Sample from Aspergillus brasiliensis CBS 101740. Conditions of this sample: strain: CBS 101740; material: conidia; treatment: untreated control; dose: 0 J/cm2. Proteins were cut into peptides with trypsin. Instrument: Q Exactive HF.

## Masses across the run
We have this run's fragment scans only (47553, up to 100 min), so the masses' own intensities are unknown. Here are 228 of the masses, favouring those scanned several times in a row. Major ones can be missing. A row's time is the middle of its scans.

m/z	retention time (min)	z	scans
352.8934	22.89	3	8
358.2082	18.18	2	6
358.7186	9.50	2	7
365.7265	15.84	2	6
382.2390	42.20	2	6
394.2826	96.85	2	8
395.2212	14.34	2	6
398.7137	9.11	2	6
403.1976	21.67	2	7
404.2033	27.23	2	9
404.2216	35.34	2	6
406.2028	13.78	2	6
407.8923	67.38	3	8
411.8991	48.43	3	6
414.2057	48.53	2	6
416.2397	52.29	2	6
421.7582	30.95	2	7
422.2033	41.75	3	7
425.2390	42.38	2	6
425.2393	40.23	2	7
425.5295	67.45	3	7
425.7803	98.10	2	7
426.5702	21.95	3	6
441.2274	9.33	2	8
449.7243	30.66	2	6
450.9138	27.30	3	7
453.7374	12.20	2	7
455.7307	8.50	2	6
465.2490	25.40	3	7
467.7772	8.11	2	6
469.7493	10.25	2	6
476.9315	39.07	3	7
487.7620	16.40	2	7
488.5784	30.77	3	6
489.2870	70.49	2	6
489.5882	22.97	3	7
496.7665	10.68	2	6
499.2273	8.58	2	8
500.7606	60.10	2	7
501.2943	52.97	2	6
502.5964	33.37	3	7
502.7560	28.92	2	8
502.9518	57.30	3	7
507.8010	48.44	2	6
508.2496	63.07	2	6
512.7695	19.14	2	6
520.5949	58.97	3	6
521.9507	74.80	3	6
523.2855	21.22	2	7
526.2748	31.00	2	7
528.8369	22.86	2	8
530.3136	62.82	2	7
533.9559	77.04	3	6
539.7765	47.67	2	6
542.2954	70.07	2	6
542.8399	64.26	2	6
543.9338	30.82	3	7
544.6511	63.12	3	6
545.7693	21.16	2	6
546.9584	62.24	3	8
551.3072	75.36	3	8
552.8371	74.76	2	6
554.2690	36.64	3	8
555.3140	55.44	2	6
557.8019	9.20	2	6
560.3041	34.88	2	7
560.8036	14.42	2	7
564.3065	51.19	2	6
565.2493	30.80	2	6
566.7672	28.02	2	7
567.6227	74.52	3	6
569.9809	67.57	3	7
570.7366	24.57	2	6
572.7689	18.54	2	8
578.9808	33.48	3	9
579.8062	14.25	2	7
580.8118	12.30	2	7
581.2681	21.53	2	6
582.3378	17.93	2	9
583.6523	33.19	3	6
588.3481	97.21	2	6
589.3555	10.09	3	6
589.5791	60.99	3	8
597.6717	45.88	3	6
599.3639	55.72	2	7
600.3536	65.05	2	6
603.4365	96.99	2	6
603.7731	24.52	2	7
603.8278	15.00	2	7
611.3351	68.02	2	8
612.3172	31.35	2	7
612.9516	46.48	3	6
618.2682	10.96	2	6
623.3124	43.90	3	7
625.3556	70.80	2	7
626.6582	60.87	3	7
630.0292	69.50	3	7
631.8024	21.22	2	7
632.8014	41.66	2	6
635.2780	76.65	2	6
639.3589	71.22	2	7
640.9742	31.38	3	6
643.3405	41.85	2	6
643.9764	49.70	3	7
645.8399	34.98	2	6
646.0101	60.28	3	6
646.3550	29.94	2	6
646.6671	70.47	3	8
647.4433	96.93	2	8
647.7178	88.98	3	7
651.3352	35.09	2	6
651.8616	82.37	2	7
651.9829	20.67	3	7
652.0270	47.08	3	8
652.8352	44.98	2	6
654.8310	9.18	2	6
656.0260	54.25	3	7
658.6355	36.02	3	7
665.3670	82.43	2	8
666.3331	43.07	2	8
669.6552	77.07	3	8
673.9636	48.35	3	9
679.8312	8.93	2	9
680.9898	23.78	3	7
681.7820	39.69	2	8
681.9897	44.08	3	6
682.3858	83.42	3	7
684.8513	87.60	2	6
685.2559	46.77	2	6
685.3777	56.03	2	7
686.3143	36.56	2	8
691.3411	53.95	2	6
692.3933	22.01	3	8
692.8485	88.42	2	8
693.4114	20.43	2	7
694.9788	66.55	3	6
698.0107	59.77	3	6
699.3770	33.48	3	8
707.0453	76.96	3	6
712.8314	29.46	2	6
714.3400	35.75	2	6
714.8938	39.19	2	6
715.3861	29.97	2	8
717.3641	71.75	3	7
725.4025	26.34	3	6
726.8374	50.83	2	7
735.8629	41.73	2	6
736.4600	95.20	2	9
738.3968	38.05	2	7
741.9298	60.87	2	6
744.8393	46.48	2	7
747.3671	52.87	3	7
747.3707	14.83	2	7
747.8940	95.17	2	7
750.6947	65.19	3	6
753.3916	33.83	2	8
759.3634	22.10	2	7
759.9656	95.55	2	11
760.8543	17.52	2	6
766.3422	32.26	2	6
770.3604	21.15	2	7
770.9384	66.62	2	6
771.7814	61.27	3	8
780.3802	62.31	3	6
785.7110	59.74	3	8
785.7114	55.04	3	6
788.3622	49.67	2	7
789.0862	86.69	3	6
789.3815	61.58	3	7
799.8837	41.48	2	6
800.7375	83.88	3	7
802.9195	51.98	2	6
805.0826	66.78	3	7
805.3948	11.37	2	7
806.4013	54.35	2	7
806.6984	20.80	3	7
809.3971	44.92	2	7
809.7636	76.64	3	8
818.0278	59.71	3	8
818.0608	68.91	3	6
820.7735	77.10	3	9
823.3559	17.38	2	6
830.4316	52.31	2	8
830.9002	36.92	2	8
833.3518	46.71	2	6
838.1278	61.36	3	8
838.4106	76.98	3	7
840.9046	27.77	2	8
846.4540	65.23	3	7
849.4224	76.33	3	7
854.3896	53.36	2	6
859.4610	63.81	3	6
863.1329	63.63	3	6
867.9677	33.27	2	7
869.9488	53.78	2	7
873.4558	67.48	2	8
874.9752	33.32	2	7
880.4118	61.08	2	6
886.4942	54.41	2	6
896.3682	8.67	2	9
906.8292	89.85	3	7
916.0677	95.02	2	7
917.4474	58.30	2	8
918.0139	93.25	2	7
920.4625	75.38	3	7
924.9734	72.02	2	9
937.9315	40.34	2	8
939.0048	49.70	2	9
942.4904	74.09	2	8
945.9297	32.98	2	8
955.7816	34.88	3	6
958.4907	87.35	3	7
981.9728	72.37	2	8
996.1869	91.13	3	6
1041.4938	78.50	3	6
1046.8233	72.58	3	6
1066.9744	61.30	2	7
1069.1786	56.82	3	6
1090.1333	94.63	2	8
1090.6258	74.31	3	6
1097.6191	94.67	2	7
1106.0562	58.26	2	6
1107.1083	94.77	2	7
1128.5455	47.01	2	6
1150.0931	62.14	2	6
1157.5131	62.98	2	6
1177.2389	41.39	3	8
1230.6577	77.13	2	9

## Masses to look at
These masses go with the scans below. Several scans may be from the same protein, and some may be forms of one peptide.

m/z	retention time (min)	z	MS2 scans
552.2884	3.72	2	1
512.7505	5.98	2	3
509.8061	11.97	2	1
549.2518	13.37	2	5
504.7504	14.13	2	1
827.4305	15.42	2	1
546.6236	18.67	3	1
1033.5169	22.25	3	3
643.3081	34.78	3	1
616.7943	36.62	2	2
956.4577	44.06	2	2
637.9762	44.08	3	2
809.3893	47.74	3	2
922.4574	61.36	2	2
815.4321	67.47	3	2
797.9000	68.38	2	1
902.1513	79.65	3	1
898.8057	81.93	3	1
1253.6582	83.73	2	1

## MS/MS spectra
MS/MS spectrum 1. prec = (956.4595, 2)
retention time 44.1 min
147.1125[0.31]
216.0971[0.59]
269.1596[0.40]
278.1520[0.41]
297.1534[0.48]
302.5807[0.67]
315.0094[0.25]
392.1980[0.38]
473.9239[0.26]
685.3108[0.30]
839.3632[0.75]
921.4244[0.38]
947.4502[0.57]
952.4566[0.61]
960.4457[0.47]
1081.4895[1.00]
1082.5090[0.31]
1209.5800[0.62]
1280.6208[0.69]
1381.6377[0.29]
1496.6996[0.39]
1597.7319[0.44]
Call: AGSVTDTAKEITTGGMNMK
Estimated confidence: 0.99
Other possibilities: none
Ions assigned: 147.11 y1, 216.10 b3, 278.15 y2, 297.15 b4-H2O, 392.20 y3, 685.31 b8-H2O, 839.36 y8, 947.45 precursor-H2O++, 952.46 y9, 960.45 b10, 1081.49 y10, 1209.58 y11, 1280.62 y12, 1496.70 y14, 1597.73 y15

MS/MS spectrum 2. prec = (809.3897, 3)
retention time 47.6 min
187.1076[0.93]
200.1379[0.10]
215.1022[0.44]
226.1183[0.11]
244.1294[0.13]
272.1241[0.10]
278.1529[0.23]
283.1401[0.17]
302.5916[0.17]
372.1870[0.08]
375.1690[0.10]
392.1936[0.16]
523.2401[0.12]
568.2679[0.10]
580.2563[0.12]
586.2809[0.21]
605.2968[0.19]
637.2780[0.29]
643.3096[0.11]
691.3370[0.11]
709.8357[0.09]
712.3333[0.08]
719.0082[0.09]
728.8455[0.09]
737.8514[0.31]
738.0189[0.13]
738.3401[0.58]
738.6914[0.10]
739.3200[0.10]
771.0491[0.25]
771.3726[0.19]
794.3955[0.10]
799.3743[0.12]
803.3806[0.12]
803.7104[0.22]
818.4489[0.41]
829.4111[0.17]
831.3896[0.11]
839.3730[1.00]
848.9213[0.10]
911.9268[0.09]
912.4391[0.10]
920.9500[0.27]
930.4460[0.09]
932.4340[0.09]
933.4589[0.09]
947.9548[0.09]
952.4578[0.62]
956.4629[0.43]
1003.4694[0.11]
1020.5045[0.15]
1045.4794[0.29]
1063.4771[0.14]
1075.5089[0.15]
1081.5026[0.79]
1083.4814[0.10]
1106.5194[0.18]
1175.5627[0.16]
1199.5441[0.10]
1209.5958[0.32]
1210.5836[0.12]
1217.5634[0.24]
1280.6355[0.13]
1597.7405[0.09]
Relative to scan 1, this peptide measures about 514.24 Da heavier. Shared peaks include that scan's y2, y3, y8, y9, y10, y11, y12 and y15.
Call: DVGDKAGSVTDTAKEITTGGMNMK
Estimated confidence: 0.99
Other possibilities: none
Ions assigned: 187.11 a2, 200.14 internal KA, 215.10 b2, 244.13 a3, 272.12 b3, 278.15 y2, 372.19 internal GDKA, 375.17 y3-NH3, 392.19 y3, 523.24 y4, 568.27 b6-H2O, 580.26 y5, 586.28 b6, 605.30 y11++, 637.28 y6, 643.31 b7, 691.34 y13++, 712.33 b8-H2O, 728.85 b15-H2O++, 737.85 b15++, 738.02 y22+++, 738.34 y7, 771.05 y23+++, 794.40 b16++, 799.37 y15++, 803.38 precursor-H2O+++, 803.71 precursor-NH3+++, 829.41 b9, 839.37 y8, 848.92 y16++, 911.93 y18-H2O++, 912.44 b10-H2O, 920.95 y18++, 930.45 b10, 947.95 y19-NH3++, 952.46 y9, 956.46 y19++, 1020.50 y20++, 1045.48 b11, 1063.48 y10-H2O, 1081.50 y10, 1106.52 y22++, 1199.54 b13-H2O, 1209.60 y11, 1217.56 b13, 1280.64 y12, 1597.74 y15

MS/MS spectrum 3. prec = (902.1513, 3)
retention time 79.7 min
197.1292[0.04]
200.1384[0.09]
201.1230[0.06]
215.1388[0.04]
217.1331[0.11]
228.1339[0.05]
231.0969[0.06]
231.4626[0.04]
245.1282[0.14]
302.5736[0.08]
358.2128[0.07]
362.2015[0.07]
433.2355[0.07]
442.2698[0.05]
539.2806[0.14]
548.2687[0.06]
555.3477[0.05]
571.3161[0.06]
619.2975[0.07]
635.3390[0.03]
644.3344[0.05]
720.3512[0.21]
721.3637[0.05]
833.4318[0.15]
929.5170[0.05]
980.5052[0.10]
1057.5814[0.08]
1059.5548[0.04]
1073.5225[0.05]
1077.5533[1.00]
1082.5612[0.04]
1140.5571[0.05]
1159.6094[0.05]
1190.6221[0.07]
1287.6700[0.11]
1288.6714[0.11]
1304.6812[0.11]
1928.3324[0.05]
Call: AKIELSSSLQTEINLPFITADASGAK
Estimated confidence: 0.99
Other possibilities: none
Ions assigned: 197.13 internal IT-H2O, 200.14 b2, 201.12 y2-NH3, 215.14 internal IT, 217.13 internal PF-CO, 228.13 internal IN, 231.10 internal TE, 245.13 internal PF, 358.21 internal LPF, 362.20 y4, 433.24 y5, 442.27 b4, 539.28 y11++, 548.27 y6, 555.35 b5, 571.32 b11-NH3++, 619.30 y7, 635.34 b12-H2O++, 644.33 b12++, 720.35 y8, 833.43 y9, 929.52 b9, 980.51 y10, 1057.58 b10, 1059.55 y11-H2O, 1077.55 y11, 1190.62 y12, 1287.67 b12, 1288.67 b12 isotope, 1304.68 y13

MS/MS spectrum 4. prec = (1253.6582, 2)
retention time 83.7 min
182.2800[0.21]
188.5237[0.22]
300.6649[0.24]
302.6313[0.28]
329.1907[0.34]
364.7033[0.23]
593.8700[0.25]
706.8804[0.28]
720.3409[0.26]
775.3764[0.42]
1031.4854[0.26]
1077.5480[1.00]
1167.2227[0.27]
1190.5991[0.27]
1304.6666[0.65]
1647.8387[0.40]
Call: IELSSSLQTEINLPFITADASGAK isolated at M+1
Estimated confidence: 0.60
Other possibilities: none
Ions assigned: 720.34 y8, 1077.55 y11, 1304.67 y13, 1647.84 y16

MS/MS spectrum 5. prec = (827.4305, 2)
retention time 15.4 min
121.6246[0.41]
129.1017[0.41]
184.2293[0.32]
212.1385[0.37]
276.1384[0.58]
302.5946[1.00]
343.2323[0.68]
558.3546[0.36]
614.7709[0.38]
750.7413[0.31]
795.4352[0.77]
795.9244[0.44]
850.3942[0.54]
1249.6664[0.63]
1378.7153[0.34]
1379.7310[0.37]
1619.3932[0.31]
Call: M(+15.99)KETAENYLSKPVK
Estimated confidence: 0.90
Other possibilities: none
Ions assigned: 129.10 y1-H2O, 212.14 b2-CH4SO, 276.14 b2, 343.23 y3, 558.35 y5, 1249.67 y11, 1378.72 y12

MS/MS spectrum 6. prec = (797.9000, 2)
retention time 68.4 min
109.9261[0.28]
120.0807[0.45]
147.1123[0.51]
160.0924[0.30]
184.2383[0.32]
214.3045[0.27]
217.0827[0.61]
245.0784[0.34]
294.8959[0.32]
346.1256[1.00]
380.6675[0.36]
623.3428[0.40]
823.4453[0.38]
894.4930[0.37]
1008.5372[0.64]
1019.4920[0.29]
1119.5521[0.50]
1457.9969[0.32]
Call: TDELQNASLTLFDK
Estimated confidence: 0.99
Other possibilities: none
Ions assigned: 120.08 Imm-F, 147.11 y1, 217.08 b2, 245.08 internal DE, 346.13 b3, 623.34 y5, 823.45 y7, 894.49 y8, 1008.54 y9, 1119.55 y10-NH3

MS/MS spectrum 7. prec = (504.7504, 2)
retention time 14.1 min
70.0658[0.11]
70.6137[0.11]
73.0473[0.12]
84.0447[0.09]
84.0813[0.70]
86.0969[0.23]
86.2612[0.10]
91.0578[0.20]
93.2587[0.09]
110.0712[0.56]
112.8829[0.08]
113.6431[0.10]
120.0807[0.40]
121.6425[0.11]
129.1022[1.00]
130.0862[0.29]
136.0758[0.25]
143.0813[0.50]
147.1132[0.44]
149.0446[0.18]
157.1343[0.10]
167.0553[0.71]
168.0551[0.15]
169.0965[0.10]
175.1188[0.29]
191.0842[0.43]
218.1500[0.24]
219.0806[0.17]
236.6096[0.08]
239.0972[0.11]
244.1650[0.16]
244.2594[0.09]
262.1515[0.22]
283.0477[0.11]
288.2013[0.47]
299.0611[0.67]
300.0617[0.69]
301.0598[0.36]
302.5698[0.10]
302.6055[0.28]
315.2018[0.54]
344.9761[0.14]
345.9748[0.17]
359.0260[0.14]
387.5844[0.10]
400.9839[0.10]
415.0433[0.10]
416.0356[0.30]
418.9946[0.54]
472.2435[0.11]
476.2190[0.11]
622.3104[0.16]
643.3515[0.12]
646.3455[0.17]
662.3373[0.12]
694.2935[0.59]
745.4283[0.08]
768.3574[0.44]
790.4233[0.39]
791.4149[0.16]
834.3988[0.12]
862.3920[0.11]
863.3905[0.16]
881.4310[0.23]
Call: SMFGRDPAK
Estimated confidence: 0.99
Other possibilities: none
Ions assigned: 70.07 Imm-P, 84.08 Imm-K-NH3, 120.08 Imm-F, 129.10 y1-H2O, 130.09 y1-NH3, 147.11 y1, 191.08 a2, 218.15 y2, 219.08 b2, 315.20 y3, 643.35 y6, 694.29 b6, 790.42 y7, 834.40 a8, 862.39 b8

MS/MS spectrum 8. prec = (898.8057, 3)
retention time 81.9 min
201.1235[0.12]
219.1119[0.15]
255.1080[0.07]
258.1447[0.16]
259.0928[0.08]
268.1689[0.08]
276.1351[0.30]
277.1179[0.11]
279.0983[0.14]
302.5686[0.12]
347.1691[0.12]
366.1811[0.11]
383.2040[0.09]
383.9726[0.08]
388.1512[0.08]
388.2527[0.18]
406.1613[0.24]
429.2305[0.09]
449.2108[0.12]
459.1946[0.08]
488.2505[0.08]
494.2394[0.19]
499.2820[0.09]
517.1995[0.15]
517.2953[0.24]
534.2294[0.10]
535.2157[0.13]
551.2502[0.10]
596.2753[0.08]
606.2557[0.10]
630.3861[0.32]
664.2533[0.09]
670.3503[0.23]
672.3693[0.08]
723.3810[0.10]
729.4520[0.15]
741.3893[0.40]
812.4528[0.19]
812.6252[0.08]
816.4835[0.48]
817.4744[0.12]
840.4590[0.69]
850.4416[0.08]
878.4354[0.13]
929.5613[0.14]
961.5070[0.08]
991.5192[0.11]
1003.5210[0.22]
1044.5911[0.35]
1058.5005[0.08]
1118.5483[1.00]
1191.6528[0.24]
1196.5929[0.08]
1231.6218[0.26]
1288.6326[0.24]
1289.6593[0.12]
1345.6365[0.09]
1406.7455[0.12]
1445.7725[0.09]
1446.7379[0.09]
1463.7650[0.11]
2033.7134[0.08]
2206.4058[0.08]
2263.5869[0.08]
Call: EADRVVAVYDLGGGTFDISVLEIQK
Estimated confidence: 0.99
Other possibilities: none
Ions assigned: 201.12 internal IS, 258.14 y2-NH3, 279.10 internal YD, 388.25 y3, 429.23 internal SVLE, 499.28 y4-H2O, 517.30 y4, 630.39 y5, 670.35 b6, 723.38 b7-H2O, 729.45 y6, 741.39 b7, 816.48 y7, 840.46 b8, 929.56 y8, 1003.52 b9, 1044.59 y9, 1118.55 b10, 1191.65 y10, 1231.62 b11, 1288.63 b12, 1406.75 y13, 1445.77 y14-H2O, 1446.74 y14-NH3, 1463.77 y14

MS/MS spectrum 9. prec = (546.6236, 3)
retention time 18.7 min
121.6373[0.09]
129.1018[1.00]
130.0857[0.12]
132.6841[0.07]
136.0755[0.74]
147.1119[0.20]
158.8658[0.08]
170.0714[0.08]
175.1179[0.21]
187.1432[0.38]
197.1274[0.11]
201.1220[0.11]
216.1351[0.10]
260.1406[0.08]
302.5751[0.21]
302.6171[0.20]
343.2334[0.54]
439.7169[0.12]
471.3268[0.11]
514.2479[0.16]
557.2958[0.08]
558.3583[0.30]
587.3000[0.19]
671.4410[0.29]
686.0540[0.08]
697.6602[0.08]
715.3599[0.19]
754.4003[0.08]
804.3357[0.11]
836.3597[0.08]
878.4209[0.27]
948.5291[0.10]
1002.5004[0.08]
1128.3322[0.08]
Relative to scan 5, the neutral mass is about 16.00 Da lighter. Recurring here: scan 5's y3 and y5. Shifted by that mass: that scan's b2 to 260.14.
Call: MKETAENYLSKPVK
Estimated confidence: 0.90
Other possibilities: none
Ions assigned: 129.10 y1-H2O, 130.09 y1-NH3, 136.08 Imm-Y, 147.11 y1, 260.14 b2, 343.23 y3, 471.33 y4, 558.36 y5, 671.44 y6

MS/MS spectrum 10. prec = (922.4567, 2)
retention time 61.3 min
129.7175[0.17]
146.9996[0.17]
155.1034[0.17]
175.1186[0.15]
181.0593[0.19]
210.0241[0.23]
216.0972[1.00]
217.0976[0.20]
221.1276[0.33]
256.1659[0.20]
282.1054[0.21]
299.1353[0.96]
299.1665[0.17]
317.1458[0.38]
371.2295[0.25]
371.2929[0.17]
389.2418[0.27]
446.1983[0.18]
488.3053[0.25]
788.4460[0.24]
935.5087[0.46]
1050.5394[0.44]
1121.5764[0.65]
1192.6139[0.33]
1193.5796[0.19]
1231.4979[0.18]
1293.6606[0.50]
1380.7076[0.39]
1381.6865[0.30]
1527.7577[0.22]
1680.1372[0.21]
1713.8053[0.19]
Call: SQTFSTAADFQTAVEIK
Estimated confidence: 0.99
Other possibilities: none
Ions assigned: 216.10 b2, 299.14 b3-H2O, 317.15 b3, 371.23 y3-H2O, 446.20 b4-H2O, 488.31 y4, 788.45 y7, 935.51 y8, 1050.54 y9, 1121.58 y10, 1192.61 y11, 1293.66 y12, 1527.76 y14

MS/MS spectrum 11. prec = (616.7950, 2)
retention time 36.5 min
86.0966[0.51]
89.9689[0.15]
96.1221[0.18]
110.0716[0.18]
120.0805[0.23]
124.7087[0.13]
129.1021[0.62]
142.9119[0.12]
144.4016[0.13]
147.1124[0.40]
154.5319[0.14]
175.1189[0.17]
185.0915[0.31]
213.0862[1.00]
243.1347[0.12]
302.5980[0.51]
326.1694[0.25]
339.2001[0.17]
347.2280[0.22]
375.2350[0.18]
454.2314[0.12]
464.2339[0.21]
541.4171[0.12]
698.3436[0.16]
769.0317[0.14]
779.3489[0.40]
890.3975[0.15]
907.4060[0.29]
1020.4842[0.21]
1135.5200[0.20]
Call: PDLQWETSEK
Estimated confidence: 0.99
Other possibilities: none
Ions assigned: 86.10 Imm-L/I, 129.10 y1-H2O, 147.11 y1, 185.09 a2, 213.09 b2, 326.17 b3, 454.23 b4, 464.23 y4, 779.35 y6, 890.40 y7-NH3, 907.41 y7, 1020.48 y8, 1135.52 y9

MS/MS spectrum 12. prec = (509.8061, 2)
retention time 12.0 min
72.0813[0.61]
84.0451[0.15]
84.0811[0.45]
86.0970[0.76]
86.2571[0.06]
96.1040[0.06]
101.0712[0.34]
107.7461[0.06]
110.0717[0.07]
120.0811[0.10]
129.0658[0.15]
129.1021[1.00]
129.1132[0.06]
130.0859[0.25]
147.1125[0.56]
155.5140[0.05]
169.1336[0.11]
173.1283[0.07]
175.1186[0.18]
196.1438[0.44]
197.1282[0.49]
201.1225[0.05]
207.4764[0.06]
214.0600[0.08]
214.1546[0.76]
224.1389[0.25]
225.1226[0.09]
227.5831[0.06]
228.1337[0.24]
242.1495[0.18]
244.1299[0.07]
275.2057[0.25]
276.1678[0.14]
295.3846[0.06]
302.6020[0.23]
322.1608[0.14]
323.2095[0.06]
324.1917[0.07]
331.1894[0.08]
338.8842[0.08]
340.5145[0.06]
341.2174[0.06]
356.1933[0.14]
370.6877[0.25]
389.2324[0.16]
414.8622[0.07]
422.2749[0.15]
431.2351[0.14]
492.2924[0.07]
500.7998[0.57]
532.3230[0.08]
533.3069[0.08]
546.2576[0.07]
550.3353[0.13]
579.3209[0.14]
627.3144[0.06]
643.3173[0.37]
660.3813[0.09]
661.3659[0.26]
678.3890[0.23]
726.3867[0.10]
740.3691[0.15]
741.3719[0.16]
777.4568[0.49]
Call: QIVQQFKK
Estimated confidence: 0.99
Other possibilities: none
Ions assigned: 72.08 Imm-V, 84.05 Imm-Q-NH3, 84.08 Imm-K-NH3, 86.10 Imm-L/I, 101.07 a1, 120.08 Imm-F, 129.10 y1-H2O, 130.09 y1-NH3, 147.11 y1, 214.15 a2, 224.14 b2-H2O, 225.12 b2-NH3, 228.13 internal VQ, 242.15 b2, 275.21 y2, 276.17 internal FK, 323.21 b3-H2O, 324.19 b3-NH3, 331.19 y5-NH3++, 341.22 b3, 356.19 internal VQQ, 389.23 y6++, 422.27 y3, 500.80 precursor-H2O++, 532.32 y4-H2O, 533.31 y4-NH3, 550.34 y4, 579.32 b5-H2O, 661.37 y5-NH3, 678.39 y5, 726.39 b6-H2O, 777.46 y6

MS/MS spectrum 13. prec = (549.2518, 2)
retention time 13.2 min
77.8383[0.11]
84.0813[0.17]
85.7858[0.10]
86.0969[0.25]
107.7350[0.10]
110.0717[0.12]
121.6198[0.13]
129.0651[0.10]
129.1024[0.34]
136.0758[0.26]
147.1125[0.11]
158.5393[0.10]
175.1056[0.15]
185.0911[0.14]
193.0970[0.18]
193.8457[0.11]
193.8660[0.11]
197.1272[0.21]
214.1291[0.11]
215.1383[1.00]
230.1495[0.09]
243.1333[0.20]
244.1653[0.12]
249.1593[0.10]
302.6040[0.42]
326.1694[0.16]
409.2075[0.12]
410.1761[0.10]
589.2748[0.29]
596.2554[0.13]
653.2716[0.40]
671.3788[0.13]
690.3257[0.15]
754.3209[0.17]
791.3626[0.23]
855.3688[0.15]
Call: EITTGGMNM(+15.99)K
Estimated confidence: 0.55
Other possibilities: EITTGGM(+15.99)NMK (prob. 0.45)
Too few site-determining ions to place the modification firmly.
Ions assigned, assuming the first: 84.08 Imm-K-NH3, 86.10 Imm-L/I, 129.10 y1-H2O, 147.11 y1, 215.14 a2, 230.15 y2-CH4SO, 243.13 b2, 326.17 b3-H2O, 589.27 y6-CH4SO, 596.26 y5, 653.27 y6, 690.33 y7-CH4SO, 754.32 y7, 855.37 y8

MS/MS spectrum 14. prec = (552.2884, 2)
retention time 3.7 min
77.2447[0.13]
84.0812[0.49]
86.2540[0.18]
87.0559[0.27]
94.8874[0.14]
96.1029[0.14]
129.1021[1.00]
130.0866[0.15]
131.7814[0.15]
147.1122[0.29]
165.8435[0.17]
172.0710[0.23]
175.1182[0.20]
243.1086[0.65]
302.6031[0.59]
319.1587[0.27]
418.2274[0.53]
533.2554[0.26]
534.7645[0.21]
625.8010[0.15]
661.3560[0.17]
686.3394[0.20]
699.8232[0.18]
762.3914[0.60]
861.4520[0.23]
Call: AGNVTKDVGDK
Estimated confidence: 0.99
Other possibilities: none
Ions assigned: 84.08 Imm-K-NH3, 87.06 Imm-N, 129.10 y1-H2O, 130.09 y1-NH3, 147.11 y1, 172.07 internal GN, 243.11 b3, 319.16 y3, 418.23 y4, 533.26 y5, 661.36 y6, 686.34 b7, 762.39 y7, 861.45 y8

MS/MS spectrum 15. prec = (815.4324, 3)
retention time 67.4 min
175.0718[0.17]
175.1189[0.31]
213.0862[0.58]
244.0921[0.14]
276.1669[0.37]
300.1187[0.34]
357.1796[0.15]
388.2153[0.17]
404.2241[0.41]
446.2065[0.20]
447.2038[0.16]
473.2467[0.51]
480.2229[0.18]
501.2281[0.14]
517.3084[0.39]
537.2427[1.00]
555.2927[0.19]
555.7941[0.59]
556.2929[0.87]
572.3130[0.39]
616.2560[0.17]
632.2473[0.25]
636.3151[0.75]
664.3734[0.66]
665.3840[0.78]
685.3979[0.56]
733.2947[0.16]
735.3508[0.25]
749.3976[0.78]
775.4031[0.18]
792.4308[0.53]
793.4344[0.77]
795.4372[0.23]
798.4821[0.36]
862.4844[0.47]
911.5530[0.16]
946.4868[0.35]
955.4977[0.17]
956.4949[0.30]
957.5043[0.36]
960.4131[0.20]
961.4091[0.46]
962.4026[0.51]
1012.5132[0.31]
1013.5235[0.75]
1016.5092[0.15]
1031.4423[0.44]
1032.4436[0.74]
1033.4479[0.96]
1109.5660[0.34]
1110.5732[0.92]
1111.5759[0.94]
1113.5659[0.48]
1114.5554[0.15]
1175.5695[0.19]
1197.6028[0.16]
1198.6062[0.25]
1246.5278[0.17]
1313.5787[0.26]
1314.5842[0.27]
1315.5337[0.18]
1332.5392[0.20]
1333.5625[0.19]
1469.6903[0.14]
Call: ALKDANLQSGDIQDIILVGGM(+15.99)TR
Estimated confidence: 0.90
Other possibilities: none
Ions assigned: 175.12 y1, 276.17 y2, 473.25 y5-CH4SO, 480.22 y4, 537.24 y5, 572.31 y6-CH4SO, 636.32 y6, 685.40 y7-CH4SO, 749.40 y7, 798.48 y8-CH4SO, 862.48 y8, 1113.57 b11

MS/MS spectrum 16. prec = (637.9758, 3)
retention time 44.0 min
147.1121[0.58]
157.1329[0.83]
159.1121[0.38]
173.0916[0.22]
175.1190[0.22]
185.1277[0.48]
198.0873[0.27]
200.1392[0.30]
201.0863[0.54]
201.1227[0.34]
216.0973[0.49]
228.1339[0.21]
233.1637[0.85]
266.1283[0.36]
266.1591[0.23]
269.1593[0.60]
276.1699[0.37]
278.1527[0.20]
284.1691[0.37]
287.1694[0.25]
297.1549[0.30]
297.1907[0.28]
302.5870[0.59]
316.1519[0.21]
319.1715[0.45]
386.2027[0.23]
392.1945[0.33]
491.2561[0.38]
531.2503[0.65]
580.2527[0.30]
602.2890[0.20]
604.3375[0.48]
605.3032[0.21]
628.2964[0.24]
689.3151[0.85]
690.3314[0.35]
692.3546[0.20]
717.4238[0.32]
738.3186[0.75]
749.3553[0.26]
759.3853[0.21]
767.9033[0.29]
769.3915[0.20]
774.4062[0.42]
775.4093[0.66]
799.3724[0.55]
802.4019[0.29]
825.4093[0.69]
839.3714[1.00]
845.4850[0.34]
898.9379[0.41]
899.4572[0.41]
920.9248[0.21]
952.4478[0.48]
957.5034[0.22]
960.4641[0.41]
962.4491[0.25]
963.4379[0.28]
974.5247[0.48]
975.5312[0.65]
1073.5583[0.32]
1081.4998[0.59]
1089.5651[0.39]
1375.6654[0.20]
The same neutral mass as scan 1, at another charge and at about the same time. The peaks in common include scan 1's b3, b10, y1, y2, y3, y8, y9 and y10.
Call: AGSVTDTAKEITTGGMNMK
Estimated confidence: 0.99
Other possibilities: none
Ions assigned: 147.11 y1, 198.09 b3-H2O, 216.10 b3, 278.15 y2, 297.15 b4-H2O, 316.15 internal VTD, 392.19 y3, 531.25 b6, 580.25 y5, 605.30 y11++, 738.32 y7, 799.37 y15++, 839.37 y8, 920.92 y18++, 952.45 y9, 960.46 b10, 1073.56 b11, 1081.50 y10

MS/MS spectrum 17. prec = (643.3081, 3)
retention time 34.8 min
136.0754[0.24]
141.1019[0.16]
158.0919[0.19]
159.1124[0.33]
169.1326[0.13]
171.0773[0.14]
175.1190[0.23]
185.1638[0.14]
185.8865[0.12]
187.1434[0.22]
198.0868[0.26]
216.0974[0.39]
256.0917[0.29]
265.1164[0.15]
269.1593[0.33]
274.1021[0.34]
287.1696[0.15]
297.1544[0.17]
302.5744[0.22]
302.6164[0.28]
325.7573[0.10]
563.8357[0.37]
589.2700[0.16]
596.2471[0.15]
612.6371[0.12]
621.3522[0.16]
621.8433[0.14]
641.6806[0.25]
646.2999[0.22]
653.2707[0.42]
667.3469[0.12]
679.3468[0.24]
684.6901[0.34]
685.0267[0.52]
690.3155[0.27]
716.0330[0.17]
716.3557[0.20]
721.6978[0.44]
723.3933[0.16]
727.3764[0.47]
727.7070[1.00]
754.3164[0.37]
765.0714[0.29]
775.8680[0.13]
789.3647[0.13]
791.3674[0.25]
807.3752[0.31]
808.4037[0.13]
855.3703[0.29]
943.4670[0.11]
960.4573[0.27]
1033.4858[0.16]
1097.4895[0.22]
Compared with scan 16, the neutral mass is about 16.00 Da heavier. The peaks in common include scan 16's b3 and b10. Shifted by that mass, divided by the ion's charge: scan 16's y5 to 596.25, y7 to 754.32, y8 to 855.37, y10 to 1097.49, y15++ to 807.38.
Call: AGSVTDTAKEITTGGMNM(+15.99)K
Estimated confidence: 0.55
Other possibilities: AGSVTDTAKEITTGGM(+15.99)NMK (prob. 0.35)
Too few site-determining ions to place the modification firmly.
Ions assigned, assuming the first: 198.09 b3-H2O, 216.10 b3, 297.15 b4-H2O, 589.27 y6-CH4SO, 596.25 y5, 653.27 y6, 690.32 y7-CH4SO, 754.32 y7, 791.37 y8-CH4SO, 807.38 y15++, 855.37 y8, 960.46 b10, 1033.49 y10-CH4SO, 1097.49 y10

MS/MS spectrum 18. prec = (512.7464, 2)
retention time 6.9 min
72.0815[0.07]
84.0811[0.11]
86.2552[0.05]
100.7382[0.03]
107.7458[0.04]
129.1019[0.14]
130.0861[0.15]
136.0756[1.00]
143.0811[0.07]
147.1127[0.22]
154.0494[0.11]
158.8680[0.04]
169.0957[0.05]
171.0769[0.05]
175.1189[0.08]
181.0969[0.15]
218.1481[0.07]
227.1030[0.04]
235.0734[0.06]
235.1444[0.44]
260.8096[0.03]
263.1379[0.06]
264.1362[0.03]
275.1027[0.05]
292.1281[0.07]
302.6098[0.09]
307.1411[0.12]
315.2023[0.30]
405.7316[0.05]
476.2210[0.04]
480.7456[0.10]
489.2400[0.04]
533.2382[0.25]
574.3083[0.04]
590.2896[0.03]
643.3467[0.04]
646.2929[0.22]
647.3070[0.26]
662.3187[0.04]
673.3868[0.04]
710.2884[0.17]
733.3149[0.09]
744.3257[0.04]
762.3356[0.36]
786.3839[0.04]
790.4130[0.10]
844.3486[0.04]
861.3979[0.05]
Relative to scan 7, the neutral mass is about 15.99 Da heavier. The peaks in common include that scan's y1, y2, y3, y6 and y7. Moved by the same mass: that scan's b2 to 235.07, b6 to 710.29.
Call: SM(+15.99)FGRDPAK
Estimated confidence: 0.99
Other possibilities: none
Ions assigned: 84.08 Imm-K-NH3, 129.10 y1-H2O, 130.09 y1-NH3, 147.11 y1, 171.08 b2-CH4SO, 218.15 y2, 235.07 b2, 315.20 y3, 480.75 precursor-CH4SO++, 643.35 y6, 646.29 b6-CH4SO, 710.29 b6, 790.41 y7

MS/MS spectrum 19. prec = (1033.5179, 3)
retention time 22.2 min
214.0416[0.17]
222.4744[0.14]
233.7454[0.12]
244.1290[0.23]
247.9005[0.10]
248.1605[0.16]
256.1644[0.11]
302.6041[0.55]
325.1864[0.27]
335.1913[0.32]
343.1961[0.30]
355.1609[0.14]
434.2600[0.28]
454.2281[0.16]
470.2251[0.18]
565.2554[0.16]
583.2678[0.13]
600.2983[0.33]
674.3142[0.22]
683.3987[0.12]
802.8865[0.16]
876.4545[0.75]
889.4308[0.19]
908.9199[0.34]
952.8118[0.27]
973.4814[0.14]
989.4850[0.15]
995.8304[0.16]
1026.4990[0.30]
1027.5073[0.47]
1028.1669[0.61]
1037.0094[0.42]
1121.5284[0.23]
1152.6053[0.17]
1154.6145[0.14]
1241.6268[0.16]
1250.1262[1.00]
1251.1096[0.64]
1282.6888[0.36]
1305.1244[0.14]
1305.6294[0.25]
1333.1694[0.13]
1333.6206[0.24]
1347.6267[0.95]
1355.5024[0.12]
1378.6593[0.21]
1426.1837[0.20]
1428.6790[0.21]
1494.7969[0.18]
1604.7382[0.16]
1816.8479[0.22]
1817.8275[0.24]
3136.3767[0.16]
Call: no peptide assigned

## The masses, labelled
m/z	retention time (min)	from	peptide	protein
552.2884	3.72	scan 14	AGNVTKDVGDK	Uncharacterized protein (A0A1L9UV60)
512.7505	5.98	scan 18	SM(+15.99)FGRDPAK	Iron-sulfur cluster biogenesis chaperone, mitochondrial (A0A1L9UJH7)
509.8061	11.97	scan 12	QIVQQFKK	Iron-sulfur cluster biogenesis chaperone, mitochondrial (A0A1L9UJH7)
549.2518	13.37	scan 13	EITTGGMNM(+15.99)K (site uncertain)	Uncharacterized protein (A0A1L9UV60)
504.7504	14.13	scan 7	SMFGRDPAK	Iron-sulfur cluster biogenesis chaperone, mitochondrial (A0A1L9UJH7)
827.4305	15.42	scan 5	M(+15.99)KETAENYLSKPVK	Iron-sulfur cluster biogenesis chaperone, mitochondrial (A0A1L9UJH7)
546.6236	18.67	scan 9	MKETAENYLSKPVK	Iron-sulfur cluster biogenesis chaperone, mitochondrial (A0A1L9UJH7)
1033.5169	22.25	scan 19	not assigned	-
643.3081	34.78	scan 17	AGSVTDTAKEITTGGMNM(+15.99)K (site uncertain)	Uncharacterized protein (A0A1L9UV60)
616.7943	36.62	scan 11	PDLQWETSEK	Uncharacterized protein (A0A1L9UV60)
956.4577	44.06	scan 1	AGSVTDTAKEITTGGMNMK	Uncharacterized protein (A0A1L9UV60)
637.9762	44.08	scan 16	AGSVTDTAKEITTGGMNMK	Uncharacterized protein (A0A1L9UV60)
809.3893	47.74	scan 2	DVGDKAGSVTDTAKEITTGGMNMK	Uncharacterized protein (A0A1L9UV60)
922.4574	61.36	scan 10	SQTFSTAADFQTAVEIK	Iron-sulfur cluster biogenesis chaperone, mitochondrial (A0A1L9UJH7)
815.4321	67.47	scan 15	ALKDANLQSGDIQDIILVGGM(+15.99)TR	Iron-sulfur cluster biogenesis chaperone, mitochondrial (A0A1L9UJH7)
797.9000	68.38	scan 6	TDELQNASLTLFDK	Iron-sulfur cluster biogenesis chaperone, mitochondrial (A0A1L9UJH7)
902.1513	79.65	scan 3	AKIELSSSLQTEINLPFITADASGAK	Iron-sulfur cluster biogenesis chaperone, mitochondrial (A0A1L9UJH7)
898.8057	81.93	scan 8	EADRVVAVYDLGGGTFDISVLEIQK	Iron-sulfur cluster biogenesis chaperone, mitochondrial (A0A1L9UJH7)
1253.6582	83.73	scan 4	IELSSSLQTEINLPFITADASGAK isolated at M+1 (uncertain)	Iron-sulfur cluster biogenesis chaperone, mitochondrial (A0A1L9UJH7), if the peptide is right

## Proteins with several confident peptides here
- Scans 1, 2, 11, 13, 14, 16 and 17: 5 peptides of Uncharacterized protein (ASPBRDRAFT_191808, A0A1L9UV60). These scans cover residues 117-146 and 150-159 of its 192 residues.
- Scans 3, 5, 6, 7, 8, 9, 10, 12, 15 and 18: 8 peptides of Iron-sulfur cluster biogenesis chaperone, mitochondrial (ASPBRDRAFT_43214, A0A1L9UJH7). These scans cover residues 165-178, 226-250, 276-283, 306-331, 360-382, 392-400, 460-476 and 632-645 of its 666 residues. Scan 4 may belong here too.